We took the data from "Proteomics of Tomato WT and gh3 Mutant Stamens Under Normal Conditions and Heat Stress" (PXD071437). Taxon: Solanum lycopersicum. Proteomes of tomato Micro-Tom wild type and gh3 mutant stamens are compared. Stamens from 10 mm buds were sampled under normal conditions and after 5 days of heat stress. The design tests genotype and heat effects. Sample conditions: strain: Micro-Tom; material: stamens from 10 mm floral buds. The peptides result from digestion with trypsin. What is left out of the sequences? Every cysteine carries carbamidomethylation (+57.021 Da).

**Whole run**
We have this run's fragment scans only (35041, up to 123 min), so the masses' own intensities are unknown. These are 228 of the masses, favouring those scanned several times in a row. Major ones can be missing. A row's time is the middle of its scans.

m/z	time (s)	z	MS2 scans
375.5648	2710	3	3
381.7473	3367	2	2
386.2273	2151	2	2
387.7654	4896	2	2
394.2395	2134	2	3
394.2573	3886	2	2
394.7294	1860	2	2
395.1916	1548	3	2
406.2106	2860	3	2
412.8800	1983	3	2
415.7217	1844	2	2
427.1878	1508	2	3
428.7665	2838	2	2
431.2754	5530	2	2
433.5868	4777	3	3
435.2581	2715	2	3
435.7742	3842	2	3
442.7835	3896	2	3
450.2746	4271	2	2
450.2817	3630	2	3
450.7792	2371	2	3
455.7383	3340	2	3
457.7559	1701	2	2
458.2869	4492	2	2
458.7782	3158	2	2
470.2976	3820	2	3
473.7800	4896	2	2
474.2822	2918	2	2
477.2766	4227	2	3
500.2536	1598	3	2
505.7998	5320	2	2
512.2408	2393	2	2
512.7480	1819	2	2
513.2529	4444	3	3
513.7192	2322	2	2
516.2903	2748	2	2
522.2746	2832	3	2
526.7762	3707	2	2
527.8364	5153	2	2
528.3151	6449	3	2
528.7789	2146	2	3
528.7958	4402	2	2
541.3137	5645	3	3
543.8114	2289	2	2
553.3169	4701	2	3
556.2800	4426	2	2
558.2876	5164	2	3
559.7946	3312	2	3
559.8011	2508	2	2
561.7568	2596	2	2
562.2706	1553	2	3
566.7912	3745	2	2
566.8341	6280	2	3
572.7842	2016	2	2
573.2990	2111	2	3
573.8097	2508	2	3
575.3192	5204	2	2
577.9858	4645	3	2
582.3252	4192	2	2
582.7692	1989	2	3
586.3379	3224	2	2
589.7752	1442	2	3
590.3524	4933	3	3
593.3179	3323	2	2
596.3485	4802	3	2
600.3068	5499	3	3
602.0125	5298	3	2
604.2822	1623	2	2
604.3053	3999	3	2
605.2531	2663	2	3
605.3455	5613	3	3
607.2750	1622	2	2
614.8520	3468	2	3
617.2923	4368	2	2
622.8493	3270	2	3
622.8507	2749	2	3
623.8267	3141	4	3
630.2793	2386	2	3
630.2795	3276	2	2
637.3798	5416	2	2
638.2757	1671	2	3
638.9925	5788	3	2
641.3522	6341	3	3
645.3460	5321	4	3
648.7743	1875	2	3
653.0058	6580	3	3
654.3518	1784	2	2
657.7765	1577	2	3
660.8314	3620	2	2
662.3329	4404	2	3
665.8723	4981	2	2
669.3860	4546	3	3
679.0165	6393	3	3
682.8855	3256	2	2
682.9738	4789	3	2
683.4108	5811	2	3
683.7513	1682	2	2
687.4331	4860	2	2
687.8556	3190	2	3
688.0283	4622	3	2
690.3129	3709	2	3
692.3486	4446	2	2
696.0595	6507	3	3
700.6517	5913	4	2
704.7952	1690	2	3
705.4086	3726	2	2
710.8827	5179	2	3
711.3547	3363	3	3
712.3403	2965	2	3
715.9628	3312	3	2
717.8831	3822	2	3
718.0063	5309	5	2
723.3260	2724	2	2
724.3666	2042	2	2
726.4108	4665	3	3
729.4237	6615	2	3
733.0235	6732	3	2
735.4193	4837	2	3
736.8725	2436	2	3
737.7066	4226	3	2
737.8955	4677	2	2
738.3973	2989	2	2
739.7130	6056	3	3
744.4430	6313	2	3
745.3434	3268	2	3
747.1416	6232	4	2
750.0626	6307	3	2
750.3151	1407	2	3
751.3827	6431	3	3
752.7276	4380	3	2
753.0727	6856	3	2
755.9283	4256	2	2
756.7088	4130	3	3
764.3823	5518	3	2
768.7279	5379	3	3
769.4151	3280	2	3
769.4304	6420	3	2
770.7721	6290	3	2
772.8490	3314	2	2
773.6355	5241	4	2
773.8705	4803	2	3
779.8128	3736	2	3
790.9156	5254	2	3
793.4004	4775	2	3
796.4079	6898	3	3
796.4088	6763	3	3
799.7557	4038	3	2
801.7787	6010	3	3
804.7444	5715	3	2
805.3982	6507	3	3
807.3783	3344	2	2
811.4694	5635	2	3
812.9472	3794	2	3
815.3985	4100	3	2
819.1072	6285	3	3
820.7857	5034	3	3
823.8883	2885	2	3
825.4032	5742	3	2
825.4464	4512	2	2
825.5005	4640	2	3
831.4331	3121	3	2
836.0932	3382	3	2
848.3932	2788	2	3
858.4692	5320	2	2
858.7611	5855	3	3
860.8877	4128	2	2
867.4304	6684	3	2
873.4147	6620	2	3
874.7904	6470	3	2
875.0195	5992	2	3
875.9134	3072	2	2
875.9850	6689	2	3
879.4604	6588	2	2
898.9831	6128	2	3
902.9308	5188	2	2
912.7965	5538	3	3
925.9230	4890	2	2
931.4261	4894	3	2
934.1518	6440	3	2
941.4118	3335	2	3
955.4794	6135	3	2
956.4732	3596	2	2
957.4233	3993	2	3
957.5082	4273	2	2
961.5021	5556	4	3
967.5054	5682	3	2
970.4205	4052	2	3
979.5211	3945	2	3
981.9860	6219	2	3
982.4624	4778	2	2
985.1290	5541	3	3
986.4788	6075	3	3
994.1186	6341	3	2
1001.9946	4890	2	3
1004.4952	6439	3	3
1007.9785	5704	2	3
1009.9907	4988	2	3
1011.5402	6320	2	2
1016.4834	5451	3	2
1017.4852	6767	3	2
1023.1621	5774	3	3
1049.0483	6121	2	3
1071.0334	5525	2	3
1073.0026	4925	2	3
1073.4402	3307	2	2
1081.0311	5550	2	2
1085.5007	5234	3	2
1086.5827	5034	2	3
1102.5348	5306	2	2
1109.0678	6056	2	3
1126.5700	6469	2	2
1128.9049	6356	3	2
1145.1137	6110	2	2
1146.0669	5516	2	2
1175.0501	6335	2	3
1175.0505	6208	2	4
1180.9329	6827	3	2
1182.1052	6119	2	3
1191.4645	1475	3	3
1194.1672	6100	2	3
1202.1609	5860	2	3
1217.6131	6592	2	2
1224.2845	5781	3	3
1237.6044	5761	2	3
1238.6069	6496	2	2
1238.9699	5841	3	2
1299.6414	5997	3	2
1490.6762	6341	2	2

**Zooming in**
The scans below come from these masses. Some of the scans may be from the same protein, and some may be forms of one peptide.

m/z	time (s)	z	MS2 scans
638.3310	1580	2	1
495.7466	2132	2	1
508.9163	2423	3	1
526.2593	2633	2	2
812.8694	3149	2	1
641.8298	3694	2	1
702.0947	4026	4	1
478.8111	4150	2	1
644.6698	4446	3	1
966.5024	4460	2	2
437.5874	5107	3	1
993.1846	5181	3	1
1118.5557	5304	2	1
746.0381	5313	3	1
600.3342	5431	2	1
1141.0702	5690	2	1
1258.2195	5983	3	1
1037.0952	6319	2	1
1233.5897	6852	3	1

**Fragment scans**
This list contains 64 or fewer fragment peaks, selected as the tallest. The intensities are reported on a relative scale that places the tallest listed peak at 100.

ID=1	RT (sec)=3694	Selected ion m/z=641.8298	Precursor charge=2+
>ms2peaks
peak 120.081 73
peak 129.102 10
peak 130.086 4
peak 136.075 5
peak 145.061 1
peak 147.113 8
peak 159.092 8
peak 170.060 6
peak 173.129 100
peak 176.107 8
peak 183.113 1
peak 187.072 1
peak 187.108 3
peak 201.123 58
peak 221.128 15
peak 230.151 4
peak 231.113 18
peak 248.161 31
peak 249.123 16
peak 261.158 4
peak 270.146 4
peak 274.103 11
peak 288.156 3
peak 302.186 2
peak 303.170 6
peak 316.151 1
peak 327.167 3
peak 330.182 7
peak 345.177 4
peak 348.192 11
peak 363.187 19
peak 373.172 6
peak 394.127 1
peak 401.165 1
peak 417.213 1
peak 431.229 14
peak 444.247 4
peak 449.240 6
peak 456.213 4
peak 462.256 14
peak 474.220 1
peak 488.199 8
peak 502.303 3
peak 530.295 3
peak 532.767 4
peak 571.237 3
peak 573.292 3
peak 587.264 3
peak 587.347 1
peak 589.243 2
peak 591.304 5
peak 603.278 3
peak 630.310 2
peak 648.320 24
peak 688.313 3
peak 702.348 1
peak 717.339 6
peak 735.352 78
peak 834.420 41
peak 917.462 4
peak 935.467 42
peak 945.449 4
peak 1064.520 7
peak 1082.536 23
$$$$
Top candidate: SLFTVSGEVDTK
Conf.: 99%
Assignments: 120.081 [F immonium] | 129.102 [y1-H2O] | 130.086 [y1-NH3] | 145.061 [SG internal] | 147.113 [y1] | 173.129 [a2] | 183.113 [b2-H2O] | 187.072 [GE internal] | 187.108 [VS internal] | 201.123 [b2] | 221.128 [FT-CO internal] | 230.151 [y2-H2O] | 231.113 [FT-H2O internal] | 248.161 [y2] | 249.123 [FT internal] | 261.158 [LF internal] | 270.146 [TVS-H2O internal] | 274.103 [SGE internal] | 288.156 [TVS internal] | 316.151 [y6-NH3^2+] | 330.182 [b3-H2O] | 345.177 [y3-H2O] | 348.192 [b3] | 363.187 [y3] | 373.172 [VSGE internal] | 401.165 [GEVD internal] | 431.229 [b4-H2O] | 444.247 [y4-H2O] | 449.240 [b4] | 462.256 [y4] | 530.295 [b5-H2O] | 532.767 [y10-H2O^2+] | 573.292 [y5-H2O] | 591.304 [y5] | 630.310 [y6-H2O] | 648.320 [y6] | 717.339 [y7-H2O] | 735.352 [y7] | 834.420 [y8] | 917.462 [y9-H2O] | 935.467 [y9] | 1064.520 [y10-H2O] | 1082.536 [y10]

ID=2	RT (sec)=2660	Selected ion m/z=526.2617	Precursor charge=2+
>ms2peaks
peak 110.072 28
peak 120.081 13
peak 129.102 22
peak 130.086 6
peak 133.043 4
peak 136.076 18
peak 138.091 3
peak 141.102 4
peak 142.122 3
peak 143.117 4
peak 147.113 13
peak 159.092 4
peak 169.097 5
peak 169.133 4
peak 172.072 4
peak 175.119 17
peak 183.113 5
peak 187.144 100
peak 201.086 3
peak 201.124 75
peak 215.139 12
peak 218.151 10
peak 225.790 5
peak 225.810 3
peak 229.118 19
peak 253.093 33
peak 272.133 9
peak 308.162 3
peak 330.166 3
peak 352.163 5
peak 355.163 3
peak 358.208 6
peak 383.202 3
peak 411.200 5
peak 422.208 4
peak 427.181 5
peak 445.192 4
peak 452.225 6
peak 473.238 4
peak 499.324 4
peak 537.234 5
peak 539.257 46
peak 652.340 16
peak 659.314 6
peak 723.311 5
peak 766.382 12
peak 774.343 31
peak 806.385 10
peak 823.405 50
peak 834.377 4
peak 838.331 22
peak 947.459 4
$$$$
Top candidate: DLGNISYNR
Conf.: 99%
Assignments: 136.076 [Y immonium] | 172.072 [GN internal] | 175.119 [y1] | 201.124 [a2] | 229.118 [b2] | 272.133 [y2-NH3] | 452.225 [y3] | 539.257 [y4] | 652.340 [y5] | 766.382 [y6] | 806.385 [y7-NH3] | 823.405 [y7]
Probably co-isolated: TIDWDGM[+15.9949]AK/2 at m/z 526.74, with 147.113 [y1] | 215.139 [b2] | 218.151 [y2] | 330.166 [b3] | 422.208 [y4] | 537.234 [y5] | 723.311 [y6]

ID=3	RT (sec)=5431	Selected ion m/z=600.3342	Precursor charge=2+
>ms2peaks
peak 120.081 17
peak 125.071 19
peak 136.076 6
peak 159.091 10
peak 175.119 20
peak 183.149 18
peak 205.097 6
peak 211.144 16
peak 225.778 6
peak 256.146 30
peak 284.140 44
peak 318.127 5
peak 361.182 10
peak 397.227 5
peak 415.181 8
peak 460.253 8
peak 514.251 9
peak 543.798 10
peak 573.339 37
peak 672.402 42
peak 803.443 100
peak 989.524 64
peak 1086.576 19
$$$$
Top candidate: IPWMVLVGER
Conf.: 99%
Assignments: 159.091 [W immonium] | 175.119 [y1] | 183.149 [a2] | 211.144 [b2] | 256.146 [PW-CO internal] | 284.140 [PW internal] | 318.127 [WM internal] | 361.182 [y3] | 397.227 [b3] | 415.181 [PWM internal] | 460.253 [y4] | 514.251 [PWMV internal] | 543.798 [y9^2+] | 573.339 [y5] | 672.402 [y6] | 803.443 [y7] | 989.524 [y8] | 1086.576 [y9]

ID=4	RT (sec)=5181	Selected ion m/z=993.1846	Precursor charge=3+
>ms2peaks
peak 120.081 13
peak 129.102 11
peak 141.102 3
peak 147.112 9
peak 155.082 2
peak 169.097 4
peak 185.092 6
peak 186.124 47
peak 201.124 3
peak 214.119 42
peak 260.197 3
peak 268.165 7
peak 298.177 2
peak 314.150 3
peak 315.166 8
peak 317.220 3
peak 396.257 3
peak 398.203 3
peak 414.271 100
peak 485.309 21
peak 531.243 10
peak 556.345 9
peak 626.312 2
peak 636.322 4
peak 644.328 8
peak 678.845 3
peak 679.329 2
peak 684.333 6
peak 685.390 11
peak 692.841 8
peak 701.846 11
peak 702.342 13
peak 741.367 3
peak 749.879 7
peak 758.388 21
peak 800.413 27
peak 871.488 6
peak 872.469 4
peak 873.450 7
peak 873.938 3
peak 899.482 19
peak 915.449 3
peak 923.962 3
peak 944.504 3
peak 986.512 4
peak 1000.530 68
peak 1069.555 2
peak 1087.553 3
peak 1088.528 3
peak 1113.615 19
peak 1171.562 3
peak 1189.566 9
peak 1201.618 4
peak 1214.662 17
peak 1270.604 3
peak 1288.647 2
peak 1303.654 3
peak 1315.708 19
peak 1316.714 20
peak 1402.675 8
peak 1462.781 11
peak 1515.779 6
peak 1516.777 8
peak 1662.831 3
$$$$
Top candidate: NVTTDIKVDTNSNLFTTITVDEAAPGLK
Conf.: 99%
Assignments: 120.081 [F immonium] | 129.102 [y1-H2O] | 141.102 [AP-CO internal] | 147.112 [y1] | 155.082 [PG internal] | 169.097 [AP internal] | 186.124 [a2] | 201.124 [VT internal] | 214.119 [b2] | 260.197 [y2] | 268.165 [PGL internal] | 315.166 [b3] | 317.220 [y3] | 398.203 [b4-H2O] | 414.271 [y4] | 485.309 [y5] | 531.243 [b5] | 556.345 [y6] | 626.312 [b6-H2O] | 644.328 [b6] | 685.390 [y7] | 692.841 [b13-H2O^2+] | 701.846 [b13^2+] | 702.342 [b13^2+ isotope] | 749.879 [b14-NH3^2+] | 758.388 [b14^2+] | 800.413 [y8] | 871.488 [b8] | 873.450 [b16-H2O^2+] | 873.938 [b16-NH3^2+] | 899.482 [y9] | 923.962 [b17-H2O^2+] | 986.512 [b9] | 1000.530 [y10] | 1069.555 [b10-H2O] | 1087.553 [b10] | 1113.615 [y11] | 1201.618 [b11] | 1214.662 [y12] | 1288.647 [b12] | 1315.708 [y13] | 1316.714 [y13 isotope] | 1402.675 [b13] | 1462.781 [y14] | 1515.779 [b14] | 1516.777 [b14 isotope] | 1662.831 [b15]

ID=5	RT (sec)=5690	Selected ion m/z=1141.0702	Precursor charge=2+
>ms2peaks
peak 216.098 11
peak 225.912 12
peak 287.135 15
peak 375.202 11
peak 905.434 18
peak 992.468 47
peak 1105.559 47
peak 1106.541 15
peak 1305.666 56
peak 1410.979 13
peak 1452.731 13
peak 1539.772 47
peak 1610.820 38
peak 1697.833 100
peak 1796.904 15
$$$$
Top candidate: TNAPTVSASFSILSNLTSDEAR
Conf.: 99%
Assignments: 216.098 [b2] | 287.135 [b3] | 375.202 [y3] | 905.434 [y8] | 992.468 [y9] | 1105.559 [y10] | 1305.666 [y12] | 1452.731 [y13] | 1539.772 [y14] | 1610.820 [y15] | 1697.833 [y16] | 1796.904 [y17]

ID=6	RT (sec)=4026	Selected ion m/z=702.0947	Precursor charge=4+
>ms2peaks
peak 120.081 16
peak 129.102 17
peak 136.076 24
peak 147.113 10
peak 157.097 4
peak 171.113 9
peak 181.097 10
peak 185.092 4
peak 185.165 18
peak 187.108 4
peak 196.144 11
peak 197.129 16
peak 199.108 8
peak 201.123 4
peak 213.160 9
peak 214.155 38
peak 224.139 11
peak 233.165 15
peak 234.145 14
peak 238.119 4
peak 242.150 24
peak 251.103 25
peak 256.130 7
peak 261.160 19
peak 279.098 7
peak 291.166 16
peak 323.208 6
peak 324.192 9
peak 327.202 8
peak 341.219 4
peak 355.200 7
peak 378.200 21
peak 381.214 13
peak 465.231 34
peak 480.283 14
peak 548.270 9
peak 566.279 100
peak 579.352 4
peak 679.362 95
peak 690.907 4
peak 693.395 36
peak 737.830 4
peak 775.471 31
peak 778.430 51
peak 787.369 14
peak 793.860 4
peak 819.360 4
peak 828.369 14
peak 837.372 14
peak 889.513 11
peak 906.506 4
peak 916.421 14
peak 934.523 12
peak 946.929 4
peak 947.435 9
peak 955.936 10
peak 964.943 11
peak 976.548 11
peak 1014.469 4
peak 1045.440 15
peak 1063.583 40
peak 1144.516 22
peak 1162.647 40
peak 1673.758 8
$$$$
Top candidate: DYQSDHKFSITTYSPTGVVITSSGSK
Conf.: 99%
Assignments: 120.081 [F immonium] | 129.102 [y1-H2O] | 136.076 [Y immonium] | 147.113 [y1] | 157.097 [GV internal] | 171.113 [PT-CO internal] | 181.097 [PT-H2O internal] | 185.092 [SP internal] | 185.165 [VI-CO internal] | 199.108 [PT internal] | 201.123 [SI internal] | 213.160 [VI internal] | 234.145 [y2] | 238.119 [PTG-H2O internal] | 251.103 [a2] | 256.130 [PTG internal] | 279.098 [b2] | 291.166 [y3] | 355.200 [PTGV internal] | 378.200 [y4] | 465.231 [y5] | 548.270 [y6-H2O] | 566.279 [y6] | 679.362 [y7] | 778.430 [y8] | 793.860 [b13^2+] | 828.369 [b14-H2O^2+] | 837.372 [b14^2+] | 934.523 [y10] | 955.936 [b17-H2O^2+] | 964.943 [b17^2+] | 1014.469 [b18^2+] | 1673.758 [b14]

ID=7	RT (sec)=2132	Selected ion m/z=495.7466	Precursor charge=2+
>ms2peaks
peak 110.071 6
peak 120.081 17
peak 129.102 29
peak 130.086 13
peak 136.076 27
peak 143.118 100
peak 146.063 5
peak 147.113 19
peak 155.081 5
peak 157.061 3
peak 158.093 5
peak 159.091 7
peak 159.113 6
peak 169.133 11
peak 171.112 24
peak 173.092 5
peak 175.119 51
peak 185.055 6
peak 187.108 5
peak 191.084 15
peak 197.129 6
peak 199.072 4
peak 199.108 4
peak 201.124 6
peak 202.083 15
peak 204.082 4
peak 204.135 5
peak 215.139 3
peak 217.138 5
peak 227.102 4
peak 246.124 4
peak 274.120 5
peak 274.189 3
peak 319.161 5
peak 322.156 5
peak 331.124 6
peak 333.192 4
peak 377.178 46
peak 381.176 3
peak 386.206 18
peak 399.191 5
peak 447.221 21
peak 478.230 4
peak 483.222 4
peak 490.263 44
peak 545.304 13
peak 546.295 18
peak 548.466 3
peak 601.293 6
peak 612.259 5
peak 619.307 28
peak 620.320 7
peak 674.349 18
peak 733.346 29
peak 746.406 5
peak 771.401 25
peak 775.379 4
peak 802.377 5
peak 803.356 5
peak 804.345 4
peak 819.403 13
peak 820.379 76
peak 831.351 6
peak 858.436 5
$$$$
Top candidate: GLSNEISDR
Conf.: 99%
Assignments: 143.118 [a2] | 158.093 [y1-NH3] | 171.112 [b2] | 175.119 [y1] | 201.124 [LS internal] | 202.083 [SN internal] | 331.124 [SNE internal] | 377.178 [y3] | 483.222 [b5-H2O] | 490.263 [y4] | 601.293 [y5-H2O] | 619.307 [y5] | 733.346 [y6] | 802.377 [y7-H2O] | 803.356 [y7-NH3] | 820.379 [y7]

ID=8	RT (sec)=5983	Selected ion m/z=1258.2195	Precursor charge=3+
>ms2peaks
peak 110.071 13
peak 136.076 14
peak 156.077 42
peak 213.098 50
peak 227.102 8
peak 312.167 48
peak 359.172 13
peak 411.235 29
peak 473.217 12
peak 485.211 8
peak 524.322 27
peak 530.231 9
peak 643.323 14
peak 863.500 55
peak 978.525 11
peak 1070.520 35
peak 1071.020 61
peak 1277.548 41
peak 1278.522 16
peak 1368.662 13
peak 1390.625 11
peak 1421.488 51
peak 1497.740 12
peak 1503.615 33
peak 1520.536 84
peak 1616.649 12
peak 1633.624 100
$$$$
Top candidate: GDDSDAHDSDENYVLPGGFNGIEDQFDPEIIVVGH
Conf.: 90%
Assignments: 110.071 [H immonium] | 136.076 [Y immonium] | 156.077 [y1] | 213.098 [y2] | 227.102 [PE internal] | 312.167 [y3] | 359.172 [PGGF internal] | 411.235 [y4] | 473.217 [PGGFN internal] | 524.322 [y5] | 863.500 [y8] | 978.525 [y9] | 1070.520 [y20^2+] | 1071.020 [y20^2+ isotope] | 1520.536 [b14] | 1616.649 [b30-NH3^2+] | 1633.624 [b15]

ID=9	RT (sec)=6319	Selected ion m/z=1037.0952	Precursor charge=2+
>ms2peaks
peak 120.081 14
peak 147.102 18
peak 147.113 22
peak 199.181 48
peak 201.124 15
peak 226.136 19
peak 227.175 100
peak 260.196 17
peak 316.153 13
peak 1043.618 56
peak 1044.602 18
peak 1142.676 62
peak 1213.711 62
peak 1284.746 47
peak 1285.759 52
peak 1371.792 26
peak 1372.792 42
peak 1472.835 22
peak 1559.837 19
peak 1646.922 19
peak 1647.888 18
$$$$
Top candidate: LLLSSSTSAAVNQLSDIILK
Conf.: 99%
Assignments: 147.113 [y1] | 199.181 [a2] | 201.124 [LS internal] | 227.175 [b2] | 260.196 [y2] | 1043.618 [y9] | 1142.676 [y10] | 1213.711 [y11] | 1284.746 [y12] | 1285.759 [y12 isotope] | 1371.792 [y13] | 1372.792 [y13 isotope] | 1472.835 [y14] | 1559.837 [y15] | 1646.922 [y16]

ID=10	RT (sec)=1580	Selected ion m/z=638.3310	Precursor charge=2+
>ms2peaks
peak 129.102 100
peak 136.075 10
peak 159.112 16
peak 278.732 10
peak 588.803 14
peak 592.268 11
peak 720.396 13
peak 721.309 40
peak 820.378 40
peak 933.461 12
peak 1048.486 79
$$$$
Top candidate: VKDIVESNESR
Conf.: 99%
Assignments: 592.268 [y5] | 721.309 [y6] | 820.378 [y7] | 933.461 [y8] | 1048.486 [y9]

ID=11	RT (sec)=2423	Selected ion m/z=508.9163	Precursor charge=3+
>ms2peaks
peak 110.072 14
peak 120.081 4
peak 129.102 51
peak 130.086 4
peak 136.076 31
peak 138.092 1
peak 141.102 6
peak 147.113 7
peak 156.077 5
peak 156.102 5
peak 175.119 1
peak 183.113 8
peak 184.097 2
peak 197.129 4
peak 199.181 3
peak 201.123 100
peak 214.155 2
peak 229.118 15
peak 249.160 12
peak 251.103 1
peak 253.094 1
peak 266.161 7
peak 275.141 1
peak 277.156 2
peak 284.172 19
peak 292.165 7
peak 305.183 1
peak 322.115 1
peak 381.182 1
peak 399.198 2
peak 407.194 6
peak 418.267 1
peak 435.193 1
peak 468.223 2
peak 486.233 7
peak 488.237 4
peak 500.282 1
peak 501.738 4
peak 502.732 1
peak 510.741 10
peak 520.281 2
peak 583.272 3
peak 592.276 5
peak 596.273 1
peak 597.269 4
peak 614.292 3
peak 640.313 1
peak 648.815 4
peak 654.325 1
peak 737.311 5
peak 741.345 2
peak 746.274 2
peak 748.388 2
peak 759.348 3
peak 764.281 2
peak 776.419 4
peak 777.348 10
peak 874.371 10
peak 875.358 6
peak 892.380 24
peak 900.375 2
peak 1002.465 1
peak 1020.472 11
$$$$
Top candidate: DLLYKDYQSDHK
Conf.: 99%
Assignments: 110.072 [H immonium] | 129.102 [y1-H2O] | 130.086 [y1-NH3] | 136.076 [Y immonium] | 147.113 [y1] | 201.123 [a2] | 229.118 [b2] | 249.160 [LY-CO internal] | 253.094 [DH internal] | 266.161 [y2-H2O] | 277.156 [LY internal] | 284.172 [y2] | 292.165 [YK internal] | 399.198 [y3] | 407.194 [YKD internal] | 468.223 [y4-H2O] | 486.233 [y4] | 501.738 [y8-H2O^2+] | 510.741 [y8^2+] | 583.272 [y9-H2O^2+] | 592.276 [y9^2+] | 596.273 [y5-H2O] | 597.269 [y5-NH3] | 614.292 [y5] | 648.815 [y10^2+] | 748.388 [b6] | 759.348 [y6-H2O] | 777.348 [y6] | 874.371 [y7-H2O] | 875.358 [y7-NH3] | 892.380 [y7] | 1002.465 [y8-H2O] | 1020.472 [y8]

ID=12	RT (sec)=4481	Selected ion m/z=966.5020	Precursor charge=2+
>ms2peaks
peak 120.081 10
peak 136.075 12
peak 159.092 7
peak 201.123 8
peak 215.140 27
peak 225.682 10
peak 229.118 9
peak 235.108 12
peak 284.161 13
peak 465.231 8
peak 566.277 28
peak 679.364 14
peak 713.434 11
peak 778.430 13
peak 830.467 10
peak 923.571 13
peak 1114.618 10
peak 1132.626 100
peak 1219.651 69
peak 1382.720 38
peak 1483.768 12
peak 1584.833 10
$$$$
Against scan 6, this peptide measures about 873.36 Da lighter. The peaks in common include scan 6's y5, y6, y7 and y8.
Top candidate: FSITTYSPTGVVITSSGSK
Conf.: 99%
Assignments: 120.081 [F immonium] | 136.075 [Y immonium] | 201.123 [SI internal] | 215.140 [IT internal] | 235.108 [b2] | 465.231 [y5] | 566.277 [y6] | 679.364 [y7] | 778.430 [y8] | 1114.618 [y12-H2O] | 1132.626 [y12] | 1219.651 [y13] | 1382.720 [y14] | 1483.768 [y15]

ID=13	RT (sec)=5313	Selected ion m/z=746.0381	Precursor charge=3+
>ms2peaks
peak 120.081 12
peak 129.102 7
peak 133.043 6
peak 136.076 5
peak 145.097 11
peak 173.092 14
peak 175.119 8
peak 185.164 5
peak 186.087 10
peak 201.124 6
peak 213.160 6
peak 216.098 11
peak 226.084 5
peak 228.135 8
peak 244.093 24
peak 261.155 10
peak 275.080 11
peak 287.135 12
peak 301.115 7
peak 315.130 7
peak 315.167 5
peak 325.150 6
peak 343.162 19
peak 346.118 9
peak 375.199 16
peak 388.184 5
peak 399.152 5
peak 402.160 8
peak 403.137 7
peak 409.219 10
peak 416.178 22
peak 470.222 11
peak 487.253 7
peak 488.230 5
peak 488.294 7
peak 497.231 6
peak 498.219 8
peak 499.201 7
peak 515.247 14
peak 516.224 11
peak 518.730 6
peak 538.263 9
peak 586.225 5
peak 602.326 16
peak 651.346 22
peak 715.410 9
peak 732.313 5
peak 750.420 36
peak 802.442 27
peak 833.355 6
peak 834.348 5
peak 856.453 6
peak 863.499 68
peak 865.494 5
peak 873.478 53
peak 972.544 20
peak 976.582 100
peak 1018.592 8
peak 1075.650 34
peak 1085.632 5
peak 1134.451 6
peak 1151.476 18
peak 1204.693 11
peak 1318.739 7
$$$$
Top candidate: CNAGLSFTNADLVASLNLNNK
Conf.: 99%
Assignments: 120.081 [F immonium] | 129.102 [y1-H2O] | 133.043 [a1] | 261.155 [y2] | 275.080 [b2] | 301.115 [NAD internal] | 315.167 [SLN internal] | 346.118 [b3] | 375.199 [y3] | 402.160 [TNAD internal] | 403.137 [b4] | 488.230 [a5] | 499.201 [b5-NH3] | 516.224 [b5] | 586.225 [b6-NH3] | 602.326 [y5] | 715.410 [y6] | 732.313 [b7-H2O] | 802.442 [y7] | 833.355 [b8-H2O] | 834.348 [b8-NH3] | 856.453 [y8-NH3] | 873.478 [y8] | 972.544 [y9] | 1085.632 [y10] | 1134.451 [b11-NH3] | 1151.476 [b11]
Probably co-isolated: TANEVIIVIEAYR/2 at m/z 745.91, with 173.092 [b2] | 175.119 [y1] | 287.135 [b3] | 409.219 [y3] | 416.178 [b4] | 515.247 [b5] | 538.263 [y4] | 651.346 [y5] | 863.499 [y7] | 976.582 [y8] | 1075.650 [y9] | 1204.693 [y10] | 1318.739 [y11]

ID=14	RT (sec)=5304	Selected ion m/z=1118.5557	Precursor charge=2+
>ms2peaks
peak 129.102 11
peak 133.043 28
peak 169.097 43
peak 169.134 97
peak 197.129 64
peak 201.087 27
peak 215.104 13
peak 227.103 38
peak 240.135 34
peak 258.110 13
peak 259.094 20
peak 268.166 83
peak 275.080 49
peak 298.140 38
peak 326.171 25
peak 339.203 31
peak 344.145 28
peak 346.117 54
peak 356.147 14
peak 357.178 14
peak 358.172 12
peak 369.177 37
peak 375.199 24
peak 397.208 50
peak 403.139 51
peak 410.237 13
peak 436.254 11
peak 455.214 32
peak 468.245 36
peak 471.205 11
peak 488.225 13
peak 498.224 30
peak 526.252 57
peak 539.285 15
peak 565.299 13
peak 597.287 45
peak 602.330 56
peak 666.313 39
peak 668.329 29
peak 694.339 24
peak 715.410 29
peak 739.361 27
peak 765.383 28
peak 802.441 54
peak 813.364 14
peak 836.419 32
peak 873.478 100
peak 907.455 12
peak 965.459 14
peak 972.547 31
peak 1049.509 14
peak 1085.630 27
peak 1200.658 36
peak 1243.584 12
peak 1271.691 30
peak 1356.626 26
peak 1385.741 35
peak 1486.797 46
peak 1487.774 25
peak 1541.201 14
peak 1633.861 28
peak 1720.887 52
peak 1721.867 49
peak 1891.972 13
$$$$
The same neutral mass as scan 13, in a different charge state and at about the same time. The peaks in common include scan 13's b4, y3, y5, y6, y7, y8, y9 and y10.
Top candidate: CNAGLSFTNADLVASLNLNNK
Conf.: 99%
Assignments: 129.102 [y1-H2O] | 133.043 [a1] | 275.080 [b2] | 346.117 [b3] | 358.172 [y3-NH3] | 375.199 [y3] | 403.139 [b4] | 602.330 [y5] | 715.410 [y6] | 802.441 [y7] | 873.478 [y8] | 972.547 [y9] | 1085.630 [y10] | 1200.658 [y11] | 1271.691 [y12] | 1385.741 [y13] | 1486.797 [y14] | 1633.861 [y15] | 1720.887 [y16]

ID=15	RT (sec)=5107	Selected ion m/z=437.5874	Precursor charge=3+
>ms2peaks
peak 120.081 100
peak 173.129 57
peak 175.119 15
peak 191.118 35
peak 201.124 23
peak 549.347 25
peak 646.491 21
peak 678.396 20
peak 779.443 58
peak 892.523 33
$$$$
Top candidate: AFSIITEVFKR
Conf.: 99%
Assignments: 120.081 [F immonium] | 173.129 [SI-CO internal] | 175.119 [y1] | 191.118 [a2] | 201.124 [SI internal] | 549.347 [y4] | 678.396 [y5] | 779.443 [y6] | 892.523 [y7]

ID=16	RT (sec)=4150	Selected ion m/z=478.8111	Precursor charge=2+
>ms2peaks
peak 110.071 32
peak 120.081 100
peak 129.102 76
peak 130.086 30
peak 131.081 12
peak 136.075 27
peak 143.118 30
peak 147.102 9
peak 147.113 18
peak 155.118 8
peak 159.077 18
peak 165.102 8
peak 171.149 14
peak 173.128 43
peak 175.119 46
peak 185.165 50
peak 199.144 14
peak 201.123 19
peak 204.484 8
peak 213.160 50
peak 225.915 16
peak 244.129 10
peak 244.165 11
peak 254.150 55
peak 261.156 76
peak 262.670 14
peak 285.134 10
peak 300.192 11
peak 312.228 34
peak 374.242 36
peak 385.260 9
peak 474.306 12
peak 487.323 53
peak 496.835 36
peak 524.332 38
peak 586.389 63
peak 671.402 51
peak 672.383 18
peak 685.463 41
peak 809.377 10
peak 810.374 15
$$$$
Top candidate: ASLVVLLNK
Conf.: 99%
Assignments: 129.102 [y1-H2O] | 130.086 [y1-NH3] | 131.081 [a2] | 147.113 [y1] | 159.077 [b2] | 244.129 [y2-NH3] | 244.165 [y4^2+] | 254.150 [b3-H2O] | 261.156 [y2] | 300.192 [SLV internal] | 312.228 [LVV internal] | 374.242 [y3] | 487.323 [y4] | 586.389 [y5] | 685.463 [y6]

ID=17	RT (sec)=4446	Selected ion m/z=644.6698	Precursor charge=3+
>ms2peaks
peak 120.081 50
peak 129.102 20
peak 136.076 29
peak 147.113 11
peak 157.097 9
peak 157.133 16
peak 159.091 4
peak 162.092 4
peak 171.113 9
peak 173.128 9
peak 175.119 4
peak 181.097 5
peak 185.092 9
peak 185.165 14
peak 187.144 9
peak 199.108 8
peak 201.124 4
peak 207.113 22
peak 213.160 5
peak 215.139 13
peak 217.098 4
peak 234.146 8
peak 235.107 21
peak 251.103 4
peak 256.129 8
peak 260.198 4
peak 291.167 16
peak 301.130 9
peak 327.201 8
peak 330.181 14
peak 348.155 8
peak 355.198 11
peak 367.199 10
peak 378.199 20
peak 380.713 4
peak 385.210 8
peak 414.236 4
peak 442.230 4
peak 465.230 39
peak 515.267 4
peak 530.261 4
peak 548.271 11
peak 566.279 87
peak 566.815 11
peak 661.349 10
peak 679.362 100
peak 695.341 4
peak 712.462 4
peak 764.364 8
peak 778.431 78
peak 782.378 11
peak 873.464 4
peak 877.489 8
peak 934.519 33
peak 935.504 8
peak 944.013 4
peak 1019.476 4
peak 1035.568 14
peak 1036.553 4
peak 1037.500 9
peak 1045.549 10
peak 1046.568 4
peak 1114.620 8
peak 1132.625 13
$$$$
Same neutral mass as scan 12, at another charge. Shared peaks include that scan's b2, y5, y6, y7, y8 and y12.
Top candidate: FSITTYSPTGVVITSSGSK
Conf.: 99%
Assignments: 120.081 [F immonium] | 129.102 [y1-H2O] | 136.076 [Y immonium] | 147.113 [y1] | 157.097 [GV internal] | 171.113 [PT-CO internal] | 173.128 [SI-CO internal] | 181.097 [PT-H2O internal] | 185.092 [SP internal] | 185.165 [VI-CO internal] | 187.144 [IT-CO internal] | 199.108 [PT internal] | 201.124 [SI internal] | 207.113 [a2] | 213.160 [VI internal] | 215.139 [IT internal] | 217.098 [b2-H2O] | 234.146 [y2] | 235.107 [b2] | 251.103 [YS internal] | 256.129 [PTG internal] | 291.167 [y3] | 330.181 [b3-H2O] | 348.155 [YSP internal] | 355.198 [PTGV internal] | 378.199 [y4] | 380.713 [y8-H2O^2+] | 465.230 [y5] | 548.271 [y6-H2O] | 566.279 [y6] | 566.815 [y12^2+] | 661.349 [y7-H2O] | 679.362 [y7] | 695.341 [b6-H2O] | 778.431 [y8] | 782.378 [b7-H2O] | 934.519 [y10] | 1035.568 [y11] | 1037.500 [b10-H2O] | 1114.620 [y12-H2O] | 1132.625 [y12]

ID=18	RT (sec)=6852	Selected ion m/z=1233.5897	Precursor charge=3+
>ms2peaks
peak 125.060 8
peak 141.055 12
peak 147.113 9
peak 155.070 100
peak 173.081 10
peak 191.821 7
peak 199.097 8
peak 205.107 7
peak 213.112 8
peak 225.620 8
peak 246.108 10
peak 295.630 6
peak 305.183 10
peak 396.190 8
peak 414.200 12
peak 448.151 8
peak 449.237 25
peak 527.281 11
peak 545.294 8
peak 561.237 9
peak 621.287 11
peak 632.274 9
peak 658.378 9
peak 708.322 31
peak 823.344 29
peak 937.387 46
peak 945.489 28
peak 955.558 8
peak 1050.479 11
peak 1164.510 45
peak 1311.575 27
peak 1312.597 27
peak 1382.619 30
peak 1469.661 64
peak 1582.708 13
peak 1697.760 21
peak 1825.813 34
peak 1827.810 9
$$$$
Top candidate: SSALSVITDAIAALSCEALGADISAFNLNDSGDGSSAK
Conf.: 99%
Assignments: 147.113 [y1] | 246.108 [b3] | 305.183 [y3] | 448.151 [SCEA internal] | 449.237 [y5] | 527.281 [b6-H2O] | 545.294 [b6] | 621.287 [y7] | 658.378 [b7] | 708.322 [y8] | 823.344 [y9] | 937.387 [y10] | 945.489 [b10] | 1050.479 [y11] | 1164.510 [y12] | 1311.575 [y13] | 1312.597 [y27-NH3^2+] | 1382.619 [y14] | 1469.661 [y15] | 1697.760 [y17] | 1825.813 [y19]

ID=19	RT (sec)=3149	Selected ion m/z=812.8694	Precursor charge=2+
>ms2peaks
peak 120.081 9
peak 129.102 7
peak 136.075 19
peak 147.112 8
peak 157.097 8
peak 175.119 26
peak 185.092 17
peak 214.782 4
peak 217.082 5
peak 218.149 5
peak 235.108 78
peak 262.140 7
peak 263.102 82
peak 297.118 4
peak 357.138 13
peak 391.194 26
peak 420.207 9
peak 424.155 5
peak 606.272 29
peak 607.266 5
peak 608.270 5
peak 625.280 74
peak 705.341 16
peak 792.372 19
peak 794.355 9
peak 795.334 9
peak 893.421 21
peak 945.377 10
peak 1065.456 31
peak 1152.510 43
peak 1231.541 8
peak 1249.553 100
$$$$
Top candidate: DFIPSGDTSVGEDSAK
Conf.: 99%
Assignments: 120.081 [F immonium] | 129.102 [y1-H2O] | 147.112 [y1] | 157.097 [VG internal] | 185.092 [PS internal] | 217.082 [DT internal] | 218.149 [y2] | 235.108 [a2] | 263.102 [b2] | 357.138 [PSGD internal] | 420.207 [y4] | 606.272 [y6] | 625.280 [y13^2+] | 705.341 [y7] | 792.372 [y8] | 893.421 [y9] | 1152.510 [y12] | 1231.541 [y13-H2O] | 1249.553 [y13]

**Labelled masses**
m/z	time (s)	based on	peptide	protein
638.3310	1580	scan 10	VKDIVESNESR	Histidine--tRNA ligase, cytoplasmic (A0A3Q7EPE9)
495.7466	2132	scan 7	GLSNEISDR	Histidine--tRNA ligase, cytoplasmic (A0A3Q7EPE9)
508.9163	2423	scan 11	DLLYKDYQSDHK	Voltage-dependent anion-selective channel protein (A0A3Q7FLI5)
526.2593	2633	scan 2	DLGNISYNR	Histidine--tRNA ligase, cytoplasmic (A0A3Q7EPE9)
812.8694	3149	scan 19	DFIPSGDTSVGEDSAK	Histidine--tRNA ligase, cytoplasmic (A0A3Q7EPE9)
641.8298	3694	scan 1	SLFTVSGEVDTK	Voltage-dependent anion-selective channel protein (A0A3Q7FLI5)
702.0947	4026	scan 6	DYQSDHKFSITTYSPTGVVITSSGSK	Voltage-dependent anion-selective channel protein (A0A3Q7FLI5)
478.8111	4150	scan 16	ASLVVLLNK	Histidine--tRNA ligase, cytoplasmic (A0A3Q7EPE9)
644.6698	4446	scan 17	FSITTYSPTGVVITSSGSK	Voltage-dependent anion-selective channel protein (A0A3Q7FLI5)
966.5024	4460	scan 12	FSITTYSPTGVVITSSGSK	Voltage-dependent anion-selective channel protein (A0A3Q7FLI5)
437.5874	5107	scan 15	AFSIITEVFKR	Histidine--tRNA ligase, cytoplasmic (A0A3Q7EPE9)
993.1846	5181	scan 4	NVTTDIKVDTNSNLFTTITVDEAAPGLK	Voltage-dependent anion-selective channel protein (A0A3Q7FLI5)
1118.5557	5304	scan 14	CNAGLSFTNADLVASLNLNNK	Voltage-dependent anion-selective channel protein (A0A3Q7FLI5)
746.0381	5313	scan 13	CNAGLSFTNADLVASLNLNNK	Voltage-dependent anion-selective channel protein (A0A3Q7FLI5)
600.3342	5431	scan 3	IPWMVLVGER	Histidine--tRNA ligase, cytoplasmic (A0A3Q7EPE9)
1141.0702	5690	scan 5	TNAPTVSASFSILSNLTSDEAR	Histidine--tRNA ligase, cytoplasmic (A0A3Q7EPE9)
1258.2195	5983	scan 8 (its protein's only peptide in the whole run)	GDDSDAHDSDENYVLPGGFNGIEDQFDPEIIVVGH	Uncharacterized protein (A0A3Q7GJG0) (rests on one peptide)
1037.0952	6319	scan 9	LLLSSSTSAAVNQLSDIILK	Histidine--tRNA ligase, cytoplasmic (A0A3Q7EPE9)
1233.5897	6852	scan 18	SSALSVITDAIAALSCEALGADISAFNLNDSGDGSSAK	Histidine--tRNA ligase, cytoplasmic (A0A3Q7EPE9)

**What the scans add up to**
- Scans 1, 4, 6, 11, 12, 13, 14 and 17: 6 peptides of Voltage-dependent anion-selective channel protein (LOC101264394, A0A3Q7FLI5). These scans cover residues 17-47, 64-91, 158-178 and 249-260 of its 276 residues.
- Scans 2, 3, 5, 7, 9, 10, 15, 16, 18 and 19: 10 peptides of Histidine--tRNA ligase, cytoplasmic (LOC101251038, A0A3Q7EPE9). These scans cover residues 53-103, 143-180, 263-271, 349-364, 433-443, 466-476, 646-654 and 836-845 of its 880 residues.